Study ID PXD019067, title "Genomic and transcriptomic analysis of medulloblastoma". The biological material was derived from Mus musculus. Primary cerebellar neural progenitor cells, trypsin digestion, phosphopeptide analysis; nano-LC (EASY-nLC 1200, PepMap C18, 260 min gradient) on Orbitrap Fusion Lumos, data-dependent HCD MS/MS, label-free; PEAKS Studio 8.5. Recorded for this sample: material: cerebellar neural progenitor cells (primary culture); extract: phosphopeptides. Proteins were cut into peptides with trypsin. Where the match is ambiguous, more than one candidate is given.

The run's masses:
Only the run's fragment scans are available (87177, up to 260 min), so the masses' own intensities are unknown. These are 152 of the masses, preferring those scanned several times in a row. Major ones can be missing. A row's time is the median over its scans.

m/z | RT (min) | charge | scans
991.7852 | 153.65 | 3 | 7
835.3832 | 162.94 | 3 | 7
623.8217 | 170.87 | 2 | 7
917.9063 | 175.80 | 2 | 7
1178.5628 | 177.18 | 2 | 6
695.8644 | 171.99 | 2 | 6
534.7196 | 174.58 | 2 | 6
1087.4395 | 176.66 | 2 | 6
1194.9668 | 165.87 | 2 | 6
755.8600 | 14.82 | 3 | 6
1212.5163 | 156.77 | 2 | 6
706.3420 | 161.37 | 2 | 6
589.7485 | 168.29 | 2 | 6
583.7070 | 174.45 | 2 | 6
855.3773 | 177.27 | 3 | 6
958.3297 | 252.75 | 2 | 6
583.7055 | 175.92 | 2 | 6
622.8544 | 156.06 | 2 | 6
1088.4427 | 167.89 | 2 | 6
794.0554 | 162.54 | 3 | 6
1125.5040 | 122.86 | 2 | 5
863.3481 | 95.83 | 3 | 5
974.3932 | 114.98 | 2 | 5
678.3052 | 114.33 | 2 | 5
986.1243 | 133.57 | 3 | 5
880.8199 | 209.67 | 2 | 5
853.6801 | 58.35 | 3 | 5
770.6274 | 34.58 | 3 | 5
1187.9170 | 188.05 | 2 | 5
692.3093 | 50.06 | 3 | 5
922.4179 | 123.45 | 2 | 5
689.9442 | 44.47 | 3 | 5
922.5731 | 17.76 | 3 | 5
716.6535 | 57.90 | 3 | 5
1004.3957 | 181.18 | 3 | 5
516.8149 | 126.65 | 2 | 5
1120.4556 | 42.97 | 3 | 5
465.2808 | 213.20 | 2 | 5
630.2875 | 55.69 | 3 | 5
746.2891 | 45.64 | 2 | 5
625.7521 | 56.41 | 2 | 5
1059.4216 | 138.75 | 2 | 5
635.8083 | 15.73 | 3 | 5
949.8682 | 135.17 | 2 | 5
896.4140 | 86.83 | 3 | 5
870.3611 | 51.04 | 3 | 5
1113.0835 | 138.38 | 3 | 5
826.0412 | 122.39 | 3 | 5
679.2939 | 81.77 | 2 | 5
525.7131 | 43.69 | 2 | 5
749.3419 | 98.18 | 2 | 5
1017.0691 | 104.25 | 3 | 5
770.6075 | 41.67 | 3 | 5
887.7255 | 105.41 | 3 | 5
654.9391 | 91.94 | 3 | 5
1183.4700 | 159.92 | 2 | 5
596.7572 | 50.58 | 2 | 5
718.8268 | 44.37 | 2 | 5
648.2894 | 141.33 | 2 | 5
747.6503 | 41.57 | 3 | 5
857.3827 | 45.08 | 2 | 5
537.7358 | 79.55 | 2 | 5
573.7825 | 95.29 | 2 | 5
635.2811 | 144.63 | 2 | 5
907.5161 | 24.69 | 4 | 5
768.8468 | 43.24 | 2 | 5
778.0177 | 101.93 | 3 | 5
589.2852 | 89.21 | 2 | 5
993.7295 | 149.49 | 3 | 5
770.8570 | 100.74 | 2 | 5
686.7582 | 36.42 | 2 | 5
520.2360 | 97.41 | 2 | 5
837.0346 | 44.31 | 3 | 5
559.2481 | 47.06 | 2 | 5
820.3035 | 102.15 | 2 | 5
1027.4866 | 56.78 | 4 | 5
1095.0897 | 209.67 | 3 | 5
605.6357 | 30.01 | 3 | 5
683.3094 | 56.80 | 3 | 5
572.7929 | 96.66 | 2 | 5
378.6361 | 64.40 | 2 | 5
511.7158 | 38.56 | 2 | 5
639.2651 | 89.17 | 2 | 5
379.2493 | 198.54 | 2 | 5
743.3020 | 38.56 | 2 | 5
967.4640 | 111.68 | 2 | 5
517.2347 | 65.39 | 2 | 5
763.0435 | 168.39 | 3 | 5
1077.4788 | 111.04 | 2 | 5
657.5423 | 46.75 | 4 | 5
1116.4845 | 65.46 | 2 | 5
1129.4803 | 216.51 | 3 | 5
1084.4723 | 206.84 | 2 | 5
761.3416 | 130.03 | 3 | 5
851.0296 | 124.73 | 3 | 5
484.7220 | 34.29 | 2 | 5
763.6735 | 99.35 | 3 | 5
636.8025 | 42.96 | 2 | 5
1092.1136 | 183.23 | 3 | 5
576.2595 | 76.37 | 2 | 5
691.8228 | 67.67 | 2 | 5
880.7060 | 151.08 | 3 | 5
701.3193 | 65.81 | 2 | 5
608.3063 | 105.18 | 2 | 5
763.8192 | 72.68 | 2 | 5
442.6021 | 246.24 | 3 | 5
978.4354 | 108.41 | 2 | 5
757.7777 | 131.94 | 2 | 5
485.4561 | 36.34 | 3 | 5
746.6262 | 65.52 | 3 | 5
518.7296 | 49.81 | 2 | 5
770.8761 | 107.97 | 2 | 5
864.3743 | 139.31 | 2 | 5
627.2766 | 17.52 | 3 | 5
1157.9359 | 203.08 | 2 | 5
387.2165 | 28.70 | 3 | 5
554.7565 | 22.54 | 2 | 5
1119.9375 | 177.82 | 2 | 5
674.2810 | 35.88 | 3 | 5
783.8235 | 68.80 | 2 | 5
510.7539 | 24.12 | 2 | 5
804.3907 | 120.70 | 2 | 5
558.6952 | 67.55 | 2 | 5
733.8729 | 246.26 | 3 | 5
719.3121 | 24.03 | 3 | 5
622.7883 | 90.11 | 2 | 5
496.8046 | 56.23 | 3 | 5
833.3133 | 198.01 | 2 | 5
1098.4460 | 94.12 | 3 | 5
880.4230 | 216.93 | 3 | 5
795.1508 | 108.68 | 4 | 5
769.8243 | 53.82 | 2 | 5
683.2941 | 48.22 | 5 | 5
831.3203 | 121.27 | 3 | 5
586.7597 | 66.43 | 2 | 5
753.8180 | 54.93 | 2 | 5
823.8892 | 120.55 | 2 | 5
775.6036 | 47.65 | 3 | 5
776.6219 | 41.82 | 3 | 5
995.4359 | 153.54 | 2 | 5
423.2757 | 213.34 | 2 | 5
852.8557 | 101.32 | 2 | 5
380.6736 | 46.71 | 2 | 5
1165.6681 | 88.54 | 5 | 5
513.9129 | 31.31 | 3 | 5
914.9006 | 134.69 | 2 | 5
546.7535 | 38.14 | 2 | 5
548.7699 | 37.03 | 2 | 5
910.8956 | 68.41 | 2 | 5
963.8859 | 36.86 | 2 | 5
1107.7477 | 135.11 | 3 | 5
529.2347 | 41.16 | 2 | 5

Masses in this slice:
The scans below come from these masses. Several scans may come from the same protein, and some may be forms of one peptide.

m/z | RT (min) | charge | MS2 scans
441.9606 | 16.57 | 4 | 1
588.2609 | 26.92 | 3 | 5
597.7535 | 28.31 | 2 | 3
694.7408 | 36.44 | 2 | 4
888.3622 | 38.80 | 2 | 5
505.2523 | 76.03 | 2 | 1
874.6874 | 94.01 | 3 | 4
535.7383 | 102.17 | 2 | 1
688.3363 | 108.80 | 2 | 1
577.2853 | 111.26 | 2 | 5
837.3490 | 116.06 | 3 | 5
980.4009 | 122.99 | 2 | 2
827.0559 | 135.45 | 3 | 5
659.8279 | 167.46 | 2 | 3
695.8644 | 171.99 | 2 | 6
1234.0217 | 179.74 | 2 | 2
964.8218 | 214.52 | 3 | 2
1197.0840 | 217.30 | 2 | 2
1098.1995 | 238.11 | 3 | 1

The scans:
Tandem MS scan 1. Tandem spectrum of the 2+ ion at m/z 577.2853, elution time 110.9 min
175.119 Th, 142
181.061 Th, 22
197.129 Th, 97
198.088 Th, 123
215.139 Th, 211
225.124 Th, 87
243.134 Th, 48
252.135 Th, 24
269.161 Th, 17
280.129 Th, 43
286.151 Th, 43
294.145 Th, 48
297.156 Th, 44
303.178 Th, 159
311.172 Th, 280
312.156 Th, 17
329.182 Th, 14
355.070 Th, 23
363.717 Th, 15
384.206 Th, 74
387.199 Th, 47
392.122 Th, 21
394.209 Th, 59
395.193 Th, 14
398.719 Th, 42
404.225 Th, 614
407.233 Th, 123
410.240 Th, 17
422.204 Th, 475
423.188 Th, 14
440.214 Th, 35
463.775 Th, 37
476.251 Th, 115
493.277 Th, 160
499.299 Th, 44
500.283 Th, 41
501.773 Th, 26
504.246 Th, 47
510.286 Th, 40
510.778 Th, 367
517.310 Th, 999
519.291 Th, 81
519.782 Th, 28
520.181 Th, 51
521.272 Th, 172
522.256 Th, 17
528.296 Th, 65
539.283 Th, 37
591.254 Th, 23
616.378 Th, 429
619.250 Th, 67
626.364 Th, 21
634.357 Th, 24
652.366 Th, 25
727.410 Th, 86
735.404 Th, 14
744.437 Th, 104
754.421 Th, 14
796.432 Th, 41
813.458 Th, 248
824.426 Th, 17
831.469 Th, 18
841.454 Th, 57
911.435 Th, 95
Possible peptides:
1. ELS(ph)QVLTQR (99%)
Fragment ions: 175.119 is y1, 215.139 is a2, 225.124 is b2-H2O, 243.134 is b2, 286.151 is y2-NH3, 303.178 is y2, 312.156 is b3-H3PO4, 363.717 is y6-H2O^2, 387.199 is y3-NH3, 392.122 is b3-H2O, 404.225 is y3, 407.233 is y7-H3PO4^2, 440.214 is b4-H3PO4, 463.775 is y8-H3PO4^2, 499.299 is y4-H2O, 500.283 is y4-NH3, 504.246 is y8-NH3^2, 517.310 is y4, 520.181 is b4-H2O, 528.296 is parent-H3PO4^2, 539.283 is b5-H3PO4, 616.378 is y5, 619.250 is b5-H2O, 652.366 is b6-H3PO4, 727.410 is y6-NH3, 744.437 is y6, 813.458 is y7-H3PO4, 911.435 is y7

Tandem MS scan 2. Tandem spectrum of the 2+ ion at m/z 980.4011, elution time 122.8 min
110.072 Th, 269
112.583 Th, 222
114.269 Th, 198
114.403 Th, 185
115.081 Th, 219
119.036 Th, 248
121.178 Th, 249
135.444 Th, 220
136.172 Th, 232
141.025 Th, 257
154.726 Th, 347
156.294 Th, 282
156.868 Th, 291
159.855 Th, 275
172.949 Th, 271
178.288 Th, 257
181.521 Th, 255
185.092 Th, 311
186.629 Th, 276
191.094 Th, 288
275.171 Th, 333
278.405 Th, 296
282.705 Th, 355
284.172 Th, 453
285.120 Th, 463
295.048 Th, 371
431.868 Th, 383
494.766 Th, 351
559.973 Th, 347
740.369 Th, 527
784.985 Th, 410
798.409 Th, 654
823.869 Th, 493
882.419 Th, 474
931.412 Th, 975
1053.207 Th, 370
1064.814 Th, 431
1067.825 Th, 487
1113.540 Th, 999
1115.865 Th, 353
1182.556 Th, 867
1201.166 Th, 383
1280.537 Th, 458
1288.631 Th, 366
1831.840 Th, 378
Possible peptides:
1. TNS(ph)PSIS(ph)PSMLSNAEHK (85%)
2. T(ph)NSPSIS(ph)PSMLSNAEHK (5%)
The doubt is over which residue is modified.
Fragment ions under the best match: 110.072 is immonium H, 284.172 is y2, 285.120 is b3-H3PO4, 740.369 is y14-H3PO4^2, 798.409 is y7, 823.869 is y15-H3PO4^2, 931.412 is parent-H3PO4^2, 1113.540 is y10, 1182.556 is y11-H3PO4, 1280.537 is y11

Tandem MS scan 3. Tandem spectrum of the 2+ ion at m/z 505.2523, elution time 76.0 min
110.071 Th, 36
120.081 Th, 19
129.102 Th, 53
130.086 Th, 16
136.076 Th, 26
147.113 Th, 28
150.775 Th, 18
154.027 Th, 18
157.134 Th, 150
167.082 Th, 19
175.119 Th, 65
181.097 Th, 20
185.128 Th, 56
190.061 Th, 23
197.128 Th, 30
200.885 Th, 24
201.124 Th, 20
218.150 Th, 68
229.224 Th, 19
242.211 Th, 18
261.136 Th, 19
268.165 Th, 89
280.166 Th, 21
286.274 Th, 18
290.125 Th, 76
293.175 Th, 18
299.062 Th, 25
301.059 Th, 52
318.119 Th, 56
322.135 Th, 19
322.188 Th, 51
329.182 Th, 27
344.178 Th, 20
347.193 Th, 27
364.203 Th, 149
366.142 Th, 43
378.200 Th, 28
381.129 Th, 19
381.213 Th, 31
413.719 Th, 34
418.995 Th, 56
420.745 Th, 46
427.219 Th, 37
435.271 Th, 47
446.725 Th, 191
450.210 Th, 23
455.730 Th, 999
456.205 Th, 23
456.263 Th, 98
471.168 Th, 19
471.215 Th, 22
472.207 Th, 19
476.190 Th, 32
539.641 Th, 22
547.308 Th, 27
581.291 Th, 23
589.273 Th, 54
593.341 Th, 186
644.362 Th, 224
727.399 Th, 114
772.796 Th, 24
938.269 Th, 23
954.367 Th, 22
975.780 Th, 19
Possible peptides:
1. ALT(ph)PSIEAK (99%)
Fragment ions: 129.102 is y1-H2O, 130.086 is y1-NH3, 147.113 is y1, 157.134 is a2, 185.128 is b2, 201.124 is y2-NH3, 218.150 is y2, 268.165 is b3-H3PO4, 329.182 is y3-H2O, 347.193 is y3, 364.203 is y7-H3PO4^2, 366.142 is b3, 420.745 is y8-H3PO4^2, 427.219 is int. PSIE, 456.263 is parent-H3PO4^2, 547.308 is y5, 644.362 is y6, 727.399 is y7-H3PO4

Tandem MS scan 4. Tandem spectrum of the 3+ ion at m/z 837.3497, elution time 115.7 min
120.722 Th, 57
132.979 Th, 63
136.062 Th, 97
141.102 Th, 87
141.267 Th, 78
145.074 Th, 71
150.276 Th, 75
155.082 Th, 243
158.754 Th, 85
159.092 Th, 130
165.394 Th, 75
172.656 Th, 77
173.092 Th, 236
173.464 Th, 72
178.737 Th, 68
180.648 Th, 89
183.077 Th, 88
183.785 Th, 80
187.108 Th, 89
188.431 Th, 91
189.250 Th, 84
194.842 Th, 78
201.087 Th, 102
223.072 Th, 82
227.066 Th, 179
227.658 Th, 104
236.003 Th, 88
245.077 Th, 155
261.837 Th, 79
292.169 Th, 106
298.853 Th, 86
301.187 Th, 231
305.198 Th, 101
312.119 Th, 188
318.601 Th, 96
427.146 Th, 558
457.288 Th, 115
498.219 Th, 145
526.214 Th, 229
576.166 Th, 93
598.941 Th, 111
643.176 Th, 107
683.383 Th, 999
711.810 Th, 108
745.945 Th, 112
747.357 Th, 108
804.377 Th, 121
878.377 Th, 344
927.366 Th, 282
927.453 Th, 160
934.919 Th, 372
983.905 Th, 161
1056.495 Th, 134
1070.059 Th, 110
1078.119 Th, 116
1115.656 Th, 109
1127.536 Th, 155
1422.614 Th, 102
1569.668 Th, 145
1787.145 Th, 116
Possible peptides:
1. EAEDVIWEDS(ph)EAEEDPERPGK (99%)
Fragment ions: 155.082 is int. PG, 159.092 is immonium W, 173.092 is a2, 183.077 is b2-H2O, 187.108 is y2-NH3, 201.087 is b2, 227.066 is int. ED-H2O, 245.077 is int. ED, 301.187 is y3, 312.119 is b3-H2O, 427.146 is b4-H2O, 457.288 is y4, 526.214 is b5-H2O, 683.383 is y6, 878.377 is y15-H3PO4^2, 927.366 is y15^2, 927.453 is y8, 934.919 is y16-H3PO4^2, 983.905 is y16^2, 1056.495 is y9, 1127.536 is y10, 1569.668 is y14-H3PO4

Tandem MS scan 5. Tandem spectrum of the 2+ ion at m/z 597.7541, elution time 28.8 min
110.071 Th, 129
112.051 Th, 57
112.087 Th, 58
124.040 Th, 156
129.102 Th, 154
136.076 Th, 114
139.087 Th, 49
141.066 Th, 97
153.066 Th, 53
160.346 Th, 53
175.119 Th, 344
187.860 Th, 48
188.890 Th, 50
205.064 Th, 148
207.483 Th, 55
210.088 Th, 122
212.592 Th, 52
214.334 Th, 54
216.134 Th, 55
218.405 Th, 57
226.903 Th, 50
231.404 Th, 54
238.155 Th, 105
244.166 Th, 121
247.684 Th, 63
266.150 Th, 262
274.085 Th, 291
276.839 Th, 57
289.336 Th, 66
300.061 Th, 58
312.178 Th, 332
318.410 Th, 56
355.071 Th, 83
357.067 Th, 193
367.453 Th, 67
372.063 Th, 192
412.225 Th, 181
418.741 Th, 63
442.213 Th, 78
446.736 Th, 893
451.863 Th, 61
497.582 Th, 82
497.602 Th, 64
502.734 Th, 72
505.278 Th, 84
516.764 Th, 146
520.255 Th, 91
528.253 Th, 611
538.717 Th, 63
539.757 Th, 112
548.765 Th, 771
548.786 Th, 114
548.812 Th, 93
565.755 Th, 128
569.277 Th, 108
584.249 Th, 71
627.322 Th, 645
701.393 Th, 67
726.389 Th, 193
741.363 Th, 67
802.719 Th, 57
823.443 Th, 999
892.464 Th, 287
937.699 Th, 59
Possible peptides:
1. GM(ox)S(ph)PVVSEHR (99%)
Fragment ions: 110.071 is immonium H, 112.087 is immonium R-NH3, 141.066 is b2-CH4SO, 175.119 is y1, 205.064 is b2, 274.085 is b3-H3PO4, 312.178 is y2, 372.063 is b3, 412.225 is y7^2, 446.736 is y8-H3PO4^2, 520.255 is y9-H3PO4^2, 528.253 is y4, 548.765 is parent-H3PO4^2, 565.755 is parent-CH4SO^2, 569.277 is b6-H3PO4, 627.322 is y5, 726.389 is y6, 823.443 is y7, 892.464 is y8-H3PO4

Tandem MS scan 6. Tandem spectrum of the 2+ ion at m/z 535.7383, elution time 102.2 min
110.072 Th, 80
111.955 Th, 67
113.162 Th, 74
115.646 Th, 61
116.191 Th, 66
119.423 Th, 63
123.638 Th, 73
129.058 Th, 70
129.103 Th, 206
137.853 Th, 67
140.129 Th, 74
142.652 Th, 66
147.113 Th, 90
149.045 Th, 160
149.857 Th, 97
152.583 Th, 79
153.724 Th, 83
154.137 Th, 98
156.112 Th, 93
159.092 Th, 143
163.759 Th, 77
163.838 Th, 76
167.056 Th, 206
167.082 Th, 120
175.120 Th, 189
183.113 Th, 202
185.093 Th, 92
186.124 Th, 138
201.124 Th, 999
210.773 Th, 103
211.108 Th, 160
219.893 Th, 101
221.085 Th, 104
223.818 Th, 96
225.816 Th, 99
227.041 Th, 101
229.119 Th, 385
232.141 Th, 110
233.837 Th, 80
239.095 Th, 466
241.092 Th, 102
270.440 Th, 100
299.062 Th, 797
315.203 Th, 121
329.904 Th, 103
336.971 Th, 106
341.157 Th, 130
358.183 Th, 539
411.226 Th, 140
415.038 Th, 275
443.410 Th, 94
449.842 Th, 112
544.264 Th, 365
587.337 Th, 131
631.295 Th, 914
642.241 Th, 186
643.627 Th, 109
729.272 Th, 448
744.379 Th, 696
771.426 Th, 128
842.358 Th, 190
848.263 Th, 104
Possible peptides:
1. EVLSWGS(ph)GR (99%)
Fragment ions: 159.092 is immonium W, 175.120 is y1, 201.124 is a2, 211.108 is b2-H2O, 229.119 is b2, 232.141 is y2, 358.183 is y4-H3PO4, 411.226 is b4-H2O, 544.264 is y5-H3PO4, 631.295 is y6-H3PO4, 642.241 is y5, 729.272 is y6, 744.379 is y7-H3PO4, 842.358 is y7

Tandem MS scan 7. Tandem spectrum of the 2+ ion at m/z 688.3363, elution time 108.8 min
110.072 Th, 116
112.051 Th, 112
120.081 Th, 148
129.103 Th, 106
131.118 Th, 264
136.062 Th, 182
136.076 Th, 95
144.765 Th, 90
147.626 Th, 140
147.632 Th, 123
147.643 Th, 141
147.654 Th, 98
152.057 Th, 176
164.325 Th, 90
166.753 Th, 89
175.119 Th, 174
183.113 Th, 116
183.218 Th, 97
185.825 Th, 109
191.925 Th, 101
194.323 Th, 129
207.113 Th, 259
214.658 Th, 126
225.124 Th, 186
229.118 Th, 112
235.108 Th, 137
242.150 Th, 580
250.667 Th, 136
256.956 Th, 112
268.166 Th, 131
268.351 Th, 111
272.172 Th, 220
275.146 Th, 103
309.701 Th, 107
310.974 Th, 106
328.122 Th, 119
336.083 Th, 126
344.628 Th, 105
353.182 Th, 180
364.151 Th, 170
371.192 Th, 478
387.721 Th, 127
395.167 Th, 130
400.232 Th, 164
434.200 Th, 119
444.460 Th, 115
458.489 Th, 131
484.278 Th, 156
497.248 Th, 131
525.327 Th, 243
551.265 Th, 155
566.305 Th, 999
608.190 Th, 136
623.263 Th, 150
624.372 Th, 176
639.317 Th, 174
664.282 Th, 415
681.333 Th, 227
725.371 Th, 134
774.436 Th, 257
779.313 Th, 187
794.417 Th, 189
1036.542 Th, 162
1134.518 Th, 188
Possible peptides:
1. LQELLDPS(ph)PQR (99%)
Fragment ions: 175.119 is y1, 225.124 is b2-NH3, 242.150 is b2, 353.182 is b3-H2O, 371.192 is b3, 400.232 is y3, 484.278 is b4, 566.305 is y5-H3PO4, 664.282 is y5, 681.333 is y6-H3PO4, 779.313 is y6, 794.417 is y7-H3PO4, 1036.542 is y9-H3PO4, 1134.518 is y9

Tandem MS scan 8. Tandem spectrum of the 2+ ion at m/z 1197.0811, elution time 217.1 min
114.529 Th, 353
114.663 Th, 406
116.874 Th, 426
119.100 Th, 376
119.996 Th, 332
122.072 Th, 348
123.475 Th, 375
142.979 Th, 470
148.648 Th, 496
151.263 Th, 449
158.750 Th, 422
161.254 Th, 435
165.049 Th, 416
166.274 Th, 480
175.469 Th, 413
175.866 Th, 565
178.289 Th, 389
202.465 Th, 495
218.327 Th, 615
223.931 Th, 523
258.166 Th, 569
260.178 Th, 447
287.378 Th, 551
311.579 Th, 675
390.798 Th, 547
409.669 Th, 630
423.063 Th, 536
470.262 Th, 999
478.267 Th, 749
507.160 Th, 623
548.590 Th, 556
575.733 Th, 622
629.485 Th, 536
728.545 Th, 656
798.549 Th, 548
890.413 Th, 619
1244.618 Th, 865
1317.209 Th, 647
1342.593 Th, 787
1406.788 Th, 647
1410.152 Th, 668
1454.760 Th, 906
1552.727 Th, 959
Possible peptides:
1. GAEVLLEEPLPLETAGES(ph)PSFK (55%)
2. GAEVLLEEPLPLET(ph)AGESPSFK (5%)
The doubt is over which residue is modified.
Fragment ions under the best match: 470.262 is b5, 478.267 is y4, 1244.618 is y12-H3PO4, 1342.593 is y12, 1454.760 is y14-H3PO4, 1552.727 is y14

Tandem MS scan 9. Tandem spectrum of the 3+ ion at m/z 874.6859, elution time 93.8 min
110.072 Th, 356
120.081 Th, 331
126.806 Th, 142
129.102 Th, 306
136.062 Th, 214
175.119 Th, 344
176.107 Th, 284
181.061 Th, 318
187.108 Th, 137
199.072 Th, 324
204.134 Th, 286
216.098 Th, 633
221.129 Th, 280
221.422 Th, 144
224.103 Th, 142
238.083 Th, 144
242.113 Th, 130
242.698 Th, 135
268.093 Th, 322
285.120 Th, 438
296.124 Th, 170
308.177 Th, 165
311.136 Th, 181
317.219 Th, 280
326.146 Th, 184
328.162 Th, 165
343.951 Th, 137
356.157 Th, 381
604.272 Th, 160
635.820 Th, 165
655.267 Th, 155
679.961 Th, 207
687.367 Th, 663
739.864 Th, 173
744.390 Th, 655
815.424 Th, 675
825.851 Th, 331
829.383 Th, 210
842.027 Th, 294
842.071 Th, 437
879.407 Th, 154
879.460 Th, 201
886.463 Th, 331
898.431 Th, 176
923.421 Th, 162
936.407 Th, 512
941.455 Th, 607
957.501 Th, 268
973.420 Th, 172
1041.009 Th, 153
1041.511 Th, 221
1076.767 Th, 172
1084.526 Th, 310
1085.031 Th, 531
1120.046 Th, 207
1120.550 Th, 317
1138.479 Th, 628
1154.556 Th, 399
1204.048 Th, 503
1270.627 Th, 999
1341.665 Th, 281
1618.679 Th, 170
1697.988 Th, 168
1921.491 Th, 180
Possible peptides: unidentified

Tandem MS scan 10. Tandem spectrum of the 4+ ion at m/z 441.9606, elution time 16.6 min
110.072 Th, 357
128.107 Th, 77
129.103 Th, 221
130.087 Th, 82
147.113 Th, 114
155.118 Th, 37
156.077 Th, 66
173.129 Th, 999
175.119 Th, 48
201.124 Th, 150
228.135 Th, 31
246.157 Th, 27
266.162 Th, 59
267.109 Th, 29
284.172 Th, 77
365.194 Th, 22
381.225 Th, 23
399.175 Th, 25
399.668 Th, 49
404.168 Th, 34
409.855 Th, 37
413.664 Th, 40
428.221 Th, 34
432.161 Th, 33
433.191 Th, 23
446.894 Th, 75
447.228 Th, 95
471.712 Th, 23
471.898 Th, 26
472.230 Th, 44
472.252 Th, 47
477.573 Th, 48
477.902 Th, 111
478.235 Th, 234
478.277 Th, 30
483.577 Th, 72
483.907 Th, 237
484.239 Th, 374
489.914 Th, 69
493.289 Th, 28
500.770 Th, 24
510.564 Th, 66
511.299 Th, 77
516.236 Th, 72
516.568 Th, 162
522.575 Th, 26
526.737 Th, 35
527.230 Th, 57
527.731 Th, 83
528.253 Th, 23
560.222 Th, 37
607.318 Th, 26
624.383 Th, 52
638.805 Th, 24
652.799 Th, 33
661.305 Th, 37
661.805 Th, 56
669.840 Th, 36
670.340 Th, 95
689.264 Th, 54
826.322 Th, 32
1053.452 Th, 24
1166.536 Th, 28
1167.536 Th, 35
Possible peptides:
1. TVQGS(ph)GHQEHINIHK (99%)
Fragment ions: 110.072 is immonium H, 129.103 is y1-H2O, 130.087 is y1-NH3, 147.113 is y1, 173.129 is a2, 201.124 is b2, 266.162 is y2-H2O, 284.172 is y2, 365.194 is int. HIN, 381.225 is y6^2, 478.277 is int. HINI, 493.289 is y4-H2O, 500.770 is y8-H2O^2, 511.299 is y4, 624.383 is y5, 669.840 is y12-H3PO4^2

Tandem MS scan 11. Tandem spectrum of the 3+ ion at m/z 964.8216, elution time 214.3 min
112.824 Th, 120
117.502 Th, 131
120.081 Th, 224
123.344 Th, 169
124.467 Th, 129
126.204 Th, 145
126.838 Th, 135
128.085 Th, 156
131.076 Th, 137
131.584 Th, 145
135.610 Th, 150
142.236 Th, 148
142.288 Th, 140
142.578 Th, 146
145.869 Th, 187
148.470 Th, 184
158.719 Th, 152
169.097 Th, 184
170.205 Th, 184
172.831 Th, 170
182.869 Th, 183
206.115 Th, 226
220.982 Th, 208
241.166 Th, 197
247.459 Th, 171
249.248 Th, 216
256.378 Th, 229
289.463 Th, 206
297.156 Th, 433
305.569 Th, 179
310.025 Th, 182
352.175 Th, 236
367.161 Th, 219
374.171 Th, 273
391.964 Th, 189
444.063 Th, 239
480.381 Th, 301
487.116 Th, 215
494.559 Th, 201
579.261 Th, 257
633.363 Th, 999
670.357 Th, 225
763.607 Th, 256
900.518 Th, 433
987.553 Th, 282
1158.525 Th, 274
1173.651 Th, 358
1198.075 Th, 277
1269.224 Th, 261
Possible peptides:
1. VSAS(ph)PPPVTASTPAQFTSVSPAVPEFLK (20%)
2. VS(ph)ASPPPVTASTPAQFTSVSPAVPEFLK (15%)
3. VSASPPPVTAST(ph)PAQFTSVSPAVPEFLK (15%)
4. VSASPPPVTAS(ph)TPAQFTSVSPAVPEFLK (5%)
The doubt is over which residue is modified.
Fragment ions under the best match: 120.081 is immonium F, 169.097 is b2-H2O, 297.156 is int. PAQ, 374.171 is int. PEF, 633.363 is y5, 900.518 is y8, 987.553 is y9, 1173.651 is y11

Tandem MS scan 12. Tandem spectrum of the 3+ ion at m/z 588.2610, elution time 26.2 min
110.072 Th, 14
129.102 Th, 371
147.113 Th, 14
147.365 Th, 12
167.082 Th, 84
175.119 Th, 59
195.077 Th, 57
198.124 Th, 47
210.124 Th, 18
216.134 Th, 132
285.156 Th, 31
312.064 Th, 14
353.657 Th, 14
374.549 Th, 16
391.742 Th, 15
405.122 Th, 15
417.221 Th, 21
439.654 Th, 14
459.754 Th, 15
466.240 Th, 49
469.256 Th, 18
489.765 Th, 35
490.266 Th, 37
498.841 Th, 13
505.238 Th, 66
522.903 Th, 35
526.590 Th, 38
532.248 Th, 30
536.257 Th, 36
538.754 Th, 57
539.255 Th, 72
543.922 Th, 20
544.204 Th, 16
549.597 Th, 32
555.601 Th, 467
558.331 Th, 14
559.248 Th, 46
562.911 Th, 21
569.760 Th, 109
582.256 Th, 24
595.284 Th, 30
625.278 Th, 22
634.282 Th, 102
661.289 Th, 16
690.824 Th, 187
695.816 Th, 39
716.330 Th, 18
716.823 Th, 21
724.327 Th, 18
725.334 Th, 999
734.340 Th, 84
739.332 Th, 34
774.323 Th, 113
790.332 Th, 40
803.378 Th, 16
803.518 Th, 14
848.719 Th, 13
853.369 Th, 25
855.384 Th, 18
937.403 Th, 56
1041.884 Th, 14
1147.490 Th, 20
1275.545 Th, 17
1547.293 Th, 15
Possible peptides:
1. SKS(ph)IEEREEEYQR (99%)
Fragment ions: 175.119 is y1, 198.124 is b2-H2O, 216.134 is b2, 285.156 is b3-H3PO4, 353.657 is y5-H2O^2, 466.240 is y3, 505.238 is y7^2, 555.601 is parent-H3PO4^3, 559.248 is y12^3, 569.760 is y8^2, 582.256 is parent-H2O^3, 595.284 is y4, 625.278 is y9-H2O^2, 634.282 is y9^2, 690.824 is y10^2, 724.327 is y5, 725.334 is y11-H3PO4^2, 774.323 is y11^2, 853.369 is y6

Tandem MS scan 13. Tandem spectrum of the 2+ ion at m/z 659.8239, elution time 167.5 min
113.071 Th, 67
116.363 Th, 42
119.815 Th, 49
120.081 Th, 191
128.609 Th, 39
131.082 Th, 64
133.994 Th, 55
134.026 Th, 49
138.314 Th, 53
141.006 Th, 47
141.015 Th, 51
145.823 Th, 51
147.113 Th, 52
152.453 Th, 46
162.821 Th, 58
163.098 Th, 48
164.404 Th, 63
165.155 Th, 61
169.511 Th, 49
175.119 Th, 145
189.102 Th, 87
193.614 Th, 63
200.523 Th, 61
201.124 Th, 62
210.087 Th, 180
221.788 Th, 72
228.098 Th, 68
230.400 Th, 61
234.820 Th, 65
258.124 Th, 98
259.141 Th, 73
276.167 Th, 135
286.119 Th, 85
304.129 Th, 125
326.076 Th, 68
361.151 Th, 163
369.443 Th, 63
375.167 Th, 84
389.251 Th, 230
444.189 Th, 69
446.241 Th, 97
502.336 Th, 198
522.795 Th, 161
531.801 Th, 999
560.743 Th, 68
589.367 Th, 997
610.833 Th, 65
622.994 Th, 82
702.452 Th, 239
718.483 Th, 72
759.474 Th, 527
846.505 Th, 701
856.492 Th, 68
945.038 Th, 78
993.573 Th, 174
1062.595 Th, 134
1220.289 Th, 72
Possible peptides:
1. ASS(ph)FSGISILTR (95%)
2. AS(ph)SFSGISILTR (5%)
The doubt is over which residue is modified.
Fragment ions under the best match: 120.081 is immonium F, 131.082 is a2, 175.119 is y1, 201.124 is int. IS, 228.098 is b3-H3PO4, 259.141 is y2-NH3, 276.167 is y2, 326.076 is b3, 375.167 is b4-H3PO4, 389.251 is y3, 502.336 is y4, 531.801 is y10-H3PO4^2, 589.367 is y5, 610.833 is parent-H3PO4^2, 702.452 is y6, 759.474 is y7, 846.505 is y8, 993.573 is y9, 1062.595 is y10-H3PO4

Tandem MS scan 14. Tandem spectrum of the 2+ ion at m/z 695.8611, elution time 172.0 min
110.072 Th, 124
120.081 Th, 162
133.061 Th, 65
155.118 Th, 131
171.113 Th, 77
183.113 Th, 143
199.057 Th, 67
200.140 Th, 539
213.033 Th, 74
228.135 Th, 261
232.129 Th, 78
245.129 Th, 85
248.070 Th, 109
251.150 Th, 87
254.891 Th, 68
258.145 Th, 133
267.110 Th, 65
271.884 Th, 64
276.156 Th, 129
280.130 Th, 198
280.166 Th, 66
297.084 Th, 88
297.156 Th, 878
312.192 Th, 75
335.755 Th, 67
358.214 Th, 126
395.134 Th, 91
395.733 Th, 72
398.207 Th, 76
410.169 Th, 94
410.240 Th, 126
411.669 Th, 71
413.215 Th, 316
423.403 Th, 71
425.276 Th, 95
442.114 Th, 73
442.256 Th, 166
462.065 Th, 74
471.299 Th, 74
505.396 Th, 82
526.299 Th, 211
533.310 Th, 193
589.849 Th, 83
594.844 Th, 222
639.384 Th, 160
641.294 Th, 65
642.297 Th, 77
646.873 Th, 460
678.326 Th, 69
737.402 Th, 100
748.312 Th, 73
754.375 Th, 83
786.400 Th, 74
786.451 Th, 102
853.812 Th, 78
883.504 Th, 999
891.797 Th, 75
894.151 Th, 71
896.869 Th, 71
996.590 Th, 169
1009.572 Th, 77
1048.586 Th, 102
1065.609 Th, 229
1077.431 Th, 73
Possible peptides:
1. NLS(ph)LPFILHEK (99%)
Fragment ions: 110.072 is immonium H, 120.081 is immonium F, 200.140 is a2, 228.135 is b2, 245.129 is int. PF, 251.150 is int. LH, 258.145 is y2-H2O, 267.110 is int. HE, 276.156 is y2, 297.156 is b3-H3PO4, 358.214 is int. LPF, 395.134 is b3, 410.240 is b4-H3PO4, 413.215 is y3, 442.256 is y7^2, 471.299 is int. LPFI, 526.299 is y4, 533.310 is y9-H3PO4^2, 589.849 is y10-H3PO4^2, 639.384 is y5, 646.873 is parent-H3PO4^2, 737.402 is int. PFILHE, 786.451 is y6, 883.504 is y7, 996.590 is y8, 1065.609 is y9-H3PO4

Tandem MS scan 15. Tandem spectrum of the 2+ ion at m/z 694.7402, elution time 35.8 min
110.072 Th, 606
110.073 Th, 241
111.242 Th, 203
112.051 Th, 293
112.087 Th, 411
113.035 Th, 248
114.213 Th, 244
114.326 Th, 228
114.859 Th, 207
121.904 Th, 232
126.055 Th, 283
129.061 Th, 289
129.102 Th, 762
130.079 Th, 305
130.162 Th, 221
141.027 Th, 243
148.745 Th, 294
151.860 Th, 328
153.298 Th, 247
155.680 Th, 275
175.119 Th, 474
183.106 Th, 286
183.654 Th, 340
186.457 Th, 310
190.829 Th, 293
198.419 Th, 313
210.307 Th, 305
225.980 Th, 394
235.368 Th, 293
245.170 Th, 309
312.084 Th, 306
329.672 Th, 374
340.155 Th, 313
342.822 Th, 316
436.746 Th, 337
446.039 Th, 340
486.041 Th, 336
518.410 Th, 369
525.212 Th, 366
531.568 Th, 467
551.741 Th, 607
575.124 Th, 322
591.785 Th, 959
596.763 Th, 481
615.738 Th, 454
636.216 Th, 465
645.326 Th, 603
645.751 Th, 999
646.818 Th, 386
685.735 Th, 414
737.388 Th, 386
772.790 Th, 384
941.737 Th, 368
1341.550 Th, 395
Possible peptides: no confident match

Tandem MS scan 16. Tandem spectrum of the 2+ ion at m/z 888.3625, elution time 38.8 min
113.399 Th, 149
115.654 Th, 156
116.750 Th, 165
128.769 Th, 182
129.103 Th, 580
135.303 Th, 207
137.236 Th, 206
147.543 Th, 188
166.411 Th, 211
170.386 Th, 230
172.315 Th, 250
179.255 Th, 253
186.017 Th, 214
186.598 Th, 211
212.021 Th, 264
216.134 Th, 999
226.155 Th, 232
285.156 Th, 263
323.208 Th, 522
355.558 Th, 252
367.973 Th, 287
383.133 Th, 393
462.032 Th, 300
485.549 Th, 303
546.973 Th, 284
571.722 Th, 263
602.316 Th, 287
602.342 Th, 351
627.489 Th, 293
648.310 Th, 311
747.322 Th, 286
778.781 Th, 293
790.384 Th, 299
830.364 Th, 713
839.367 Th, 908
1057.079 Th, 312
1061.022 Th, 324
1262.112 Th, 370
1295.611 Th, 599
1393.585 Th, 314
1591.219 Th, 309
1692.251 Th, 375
Possible peptides:
1. SKS(ph)PPKSPEEEGAVS(ph)S (25%)
2. SKS(ph)PPKS(ph)PEEEGAVSS (20%)
3. S(ph)KSPPKS(ph)PEEEGAVSS (5%)
4. S(ph)KSPPKSPEEEGAVS(ph)S (5%)
The doubt is over which residue is modified.
Fragment ions under the best match: 216.134 is b2, 285.156 is b3-H3PO4, 323.208 is int. PPK, 383.133 is b3, 648.310 is y13-H3PO4^2, 839.367 is parent-H3PO4^2, 1295.611 is y13-H3PO4, 1393.585 is y13

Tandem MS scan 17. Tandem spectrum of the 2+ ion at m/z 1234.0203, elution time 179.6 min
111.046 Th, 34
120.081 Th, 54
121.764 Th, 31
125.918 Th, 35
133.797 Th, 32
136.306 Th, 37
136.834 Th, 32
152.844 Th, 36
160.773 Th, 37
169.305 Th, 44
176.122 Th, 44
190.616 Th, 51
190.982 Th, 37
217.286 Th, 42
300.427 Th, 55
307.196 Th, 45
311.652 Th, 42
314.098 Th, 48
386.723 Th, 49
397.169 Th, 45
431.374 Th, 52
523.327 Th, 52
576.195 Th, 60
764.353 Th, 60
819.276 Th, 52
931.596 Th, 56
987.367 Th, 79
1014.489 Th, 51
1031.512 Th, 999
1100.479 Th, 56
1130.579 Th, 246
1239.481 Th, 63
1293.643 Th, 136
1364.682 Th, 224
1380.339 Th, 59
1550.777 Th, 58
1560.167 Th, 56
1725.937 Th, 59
Possible peptides:
1. DFS(ph)DEDQSVAYVPGISTEGNTR (90%)
Fragment ions: 120.081 is immonium F, 576.195 is b5-H3PO4, 764.353 is y7, 819.276 is b7-H3PO4, 1014.489 is y10-NH3, 1031.512 is y10, 1130.579 is y11, 1239.481 is b11-H3PO4, 1293.643 is y12, 1364.682 is y13, 1550.777 is y15

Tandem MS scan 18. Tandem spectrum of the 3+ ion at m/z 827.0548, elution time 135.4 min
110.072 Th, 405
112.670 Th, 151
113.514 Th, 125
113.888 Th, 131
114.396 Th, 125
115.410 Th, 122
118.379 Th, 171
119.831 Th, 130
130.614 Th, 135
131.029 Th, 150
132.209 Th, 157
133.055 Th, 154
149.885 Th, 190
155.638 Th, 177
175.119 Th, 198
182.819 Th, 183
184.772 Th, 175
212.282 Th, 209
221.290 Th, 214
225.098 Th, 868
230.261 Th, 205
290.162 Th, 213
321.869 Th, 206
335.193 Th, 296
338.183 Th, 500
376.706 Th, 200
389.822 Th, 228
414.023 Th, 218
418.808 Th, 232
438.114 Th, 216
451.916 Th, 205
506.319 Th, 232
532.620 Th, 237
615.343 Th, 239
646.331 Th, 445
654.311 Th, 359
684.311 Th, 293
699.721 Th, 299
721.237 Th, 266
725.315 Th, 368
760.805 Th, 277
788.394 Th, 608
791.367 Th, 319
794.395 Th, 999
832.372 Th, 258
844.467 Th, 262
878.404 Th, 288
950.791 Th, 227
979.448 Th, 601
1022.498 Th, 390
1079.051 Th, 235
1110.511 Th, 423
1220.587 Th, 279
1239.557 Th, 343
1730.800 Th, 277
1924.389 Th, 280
Possible peptides:
1. HSLPS(ph)GLGLSETQITSHGFDSTK (60%)
2. HSLPSGLGLS(ph)ETQITSHGFDSTK (20%)
3. HSLPSGLGLSET(ph)QITSHGFDSTK (10%)
The doubt is over which residue is modified.
Fragment ions under the best match: 110.072 is immonium H, 225.098 is b2, 335.193 is y3, 338.183 is b3, 654.311 is y6, 791.367 is y7, 794.395 is parent-H3PO4^3, 844.467 is b9-H3PO4, 878.404 is y8, 979.448 is y9, 1022.498 is y20-H3PO4^2, 1079.051 is y21-H3PO4^2, 1220.587 is y11

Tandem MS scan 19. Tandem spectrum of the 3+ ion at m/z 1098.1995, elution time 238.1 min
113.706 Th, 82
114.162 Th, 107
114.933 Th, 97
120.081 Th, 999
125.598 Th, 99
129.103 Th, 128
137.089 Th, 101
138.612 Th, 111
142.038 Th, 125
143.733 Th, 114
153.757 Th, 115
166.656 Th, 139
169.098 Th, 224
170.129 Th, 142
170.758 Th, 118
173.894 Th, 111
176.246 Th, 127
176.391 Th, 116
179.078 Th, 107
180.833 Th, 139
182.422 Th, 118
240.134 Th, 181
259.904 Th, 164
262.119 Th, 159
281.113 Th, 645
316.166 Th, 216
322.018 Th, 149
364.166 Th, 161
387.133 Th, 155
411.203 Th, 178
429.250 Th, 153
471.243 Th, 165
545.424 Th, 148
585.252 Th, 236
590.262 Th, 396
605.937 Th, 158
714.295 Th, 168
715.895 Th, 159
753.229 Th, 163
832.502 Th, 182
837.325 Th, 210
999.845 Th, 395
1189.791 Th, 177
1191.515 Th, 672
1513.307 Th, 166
Possible peptides:
1. QEPGS(ph)PPPAPLAPVLPAFLAAPGTVSC(cam)PEC(cam)GK (60%)
Fragment ions: 120.081 is immonium F, 129.103 is y1-H2O, 240.134 is int. AAP, 316.166 is int. PAF, 364.166 is y3, 387.133 is int. C(cam)PE, 429.250 is int. LPAF, 590.262 is y5, 837.325 is y7, 1191.515 is y11

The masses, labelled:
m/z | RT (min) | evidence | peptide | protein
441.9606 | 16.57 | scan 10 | TVQGS(ph)GHQEHINIHK | Cttn
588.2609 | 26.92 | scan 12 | SKS(ph)IEEREEEYQR | R3hdm2 (or a close relative)
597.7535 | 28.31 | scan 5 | GM(ox)S(ph)PVVSEHR | Atxn2
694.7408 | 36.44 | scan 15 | unknown | -
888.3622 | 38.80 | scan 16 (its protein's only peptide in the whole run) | SKS(ph)PPKSPEEEGAVS(ph)S (only a guess) | Srsf2, if the peptide is right (rests on one peptide)
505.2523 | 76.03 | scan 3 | ALT(ph)PSIEAK | Atxn2
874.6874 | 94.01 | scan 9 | unknown | -
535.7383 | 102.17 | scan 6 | EVLSWGS(ph)GR | Atxn2
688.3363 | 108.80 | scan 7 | LQELLDPS(ph)PQR | Znf263
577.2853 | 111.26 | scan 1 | ELS(ph)QVLTQR | Capzb
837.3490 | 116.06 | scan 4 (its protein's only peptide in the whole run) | EAEDVIWEDS(ph)EAEEDPERPGK | Rnaseh2a (rests on one peptide)
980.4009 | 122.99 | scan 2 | TNS(ph)PSIS(ph)PSMLSNAEHK (site uncertain) | Atxn2
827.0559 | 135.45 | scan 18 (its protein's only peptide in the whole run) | HSLPS(ph)GLGLSETQITSHGFDSTK (site uncertain) | Arfip1 (rests on one peptide)
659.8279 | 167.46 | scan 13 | ASS(ph)FSGISILTR (site uncertain) | R3hdm2
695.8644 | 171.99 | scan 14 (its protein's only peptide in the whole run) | NLS(ph)LPFILHEK | Slc7a2 (rests on one peptide)
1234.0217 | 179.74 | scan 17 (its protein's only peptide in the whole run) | DFS(ph)DEDQSVAYVPGISTEGNTR | Kiaa1328 (rests on one peptide)
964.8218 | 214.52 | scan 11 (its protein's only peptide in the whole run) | VSAS(ph)PPPVTASTPAQFTSVSPAVPEFLK (only a guess) | Mrtfb, if the peptide is right (rests on one peptide)
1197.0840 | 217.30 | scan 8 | GAEVLLEEPLPLETAGES(ph)PSFK (uncertain) | Znf263, if the peptide is right
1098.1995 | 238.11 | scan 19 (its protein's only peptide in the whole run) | QEPGS(ph)PPPAPLAPVLPAFLAAPGTVSC(cam)PEC(cam)GK (uncertain) | Zfp444, if the peptide is right (rests on one peptide)

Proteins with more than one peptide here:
- Scans 2, 3, 5 and 6: 4 peptides of Ataxin-2 (Atxn2, O70305). These scans cover residues 471-479, 708-716, 751-760 and 830-846 of its 1285 residues.
- Scans 12 and 13: 2 peptides of R3H domain-containing protein 2 (R3hdm2, Q80TM6). These scans cover residues 281-293 and 379-390 of its 1044 residues. 1 of the peptides could also come from a close relative.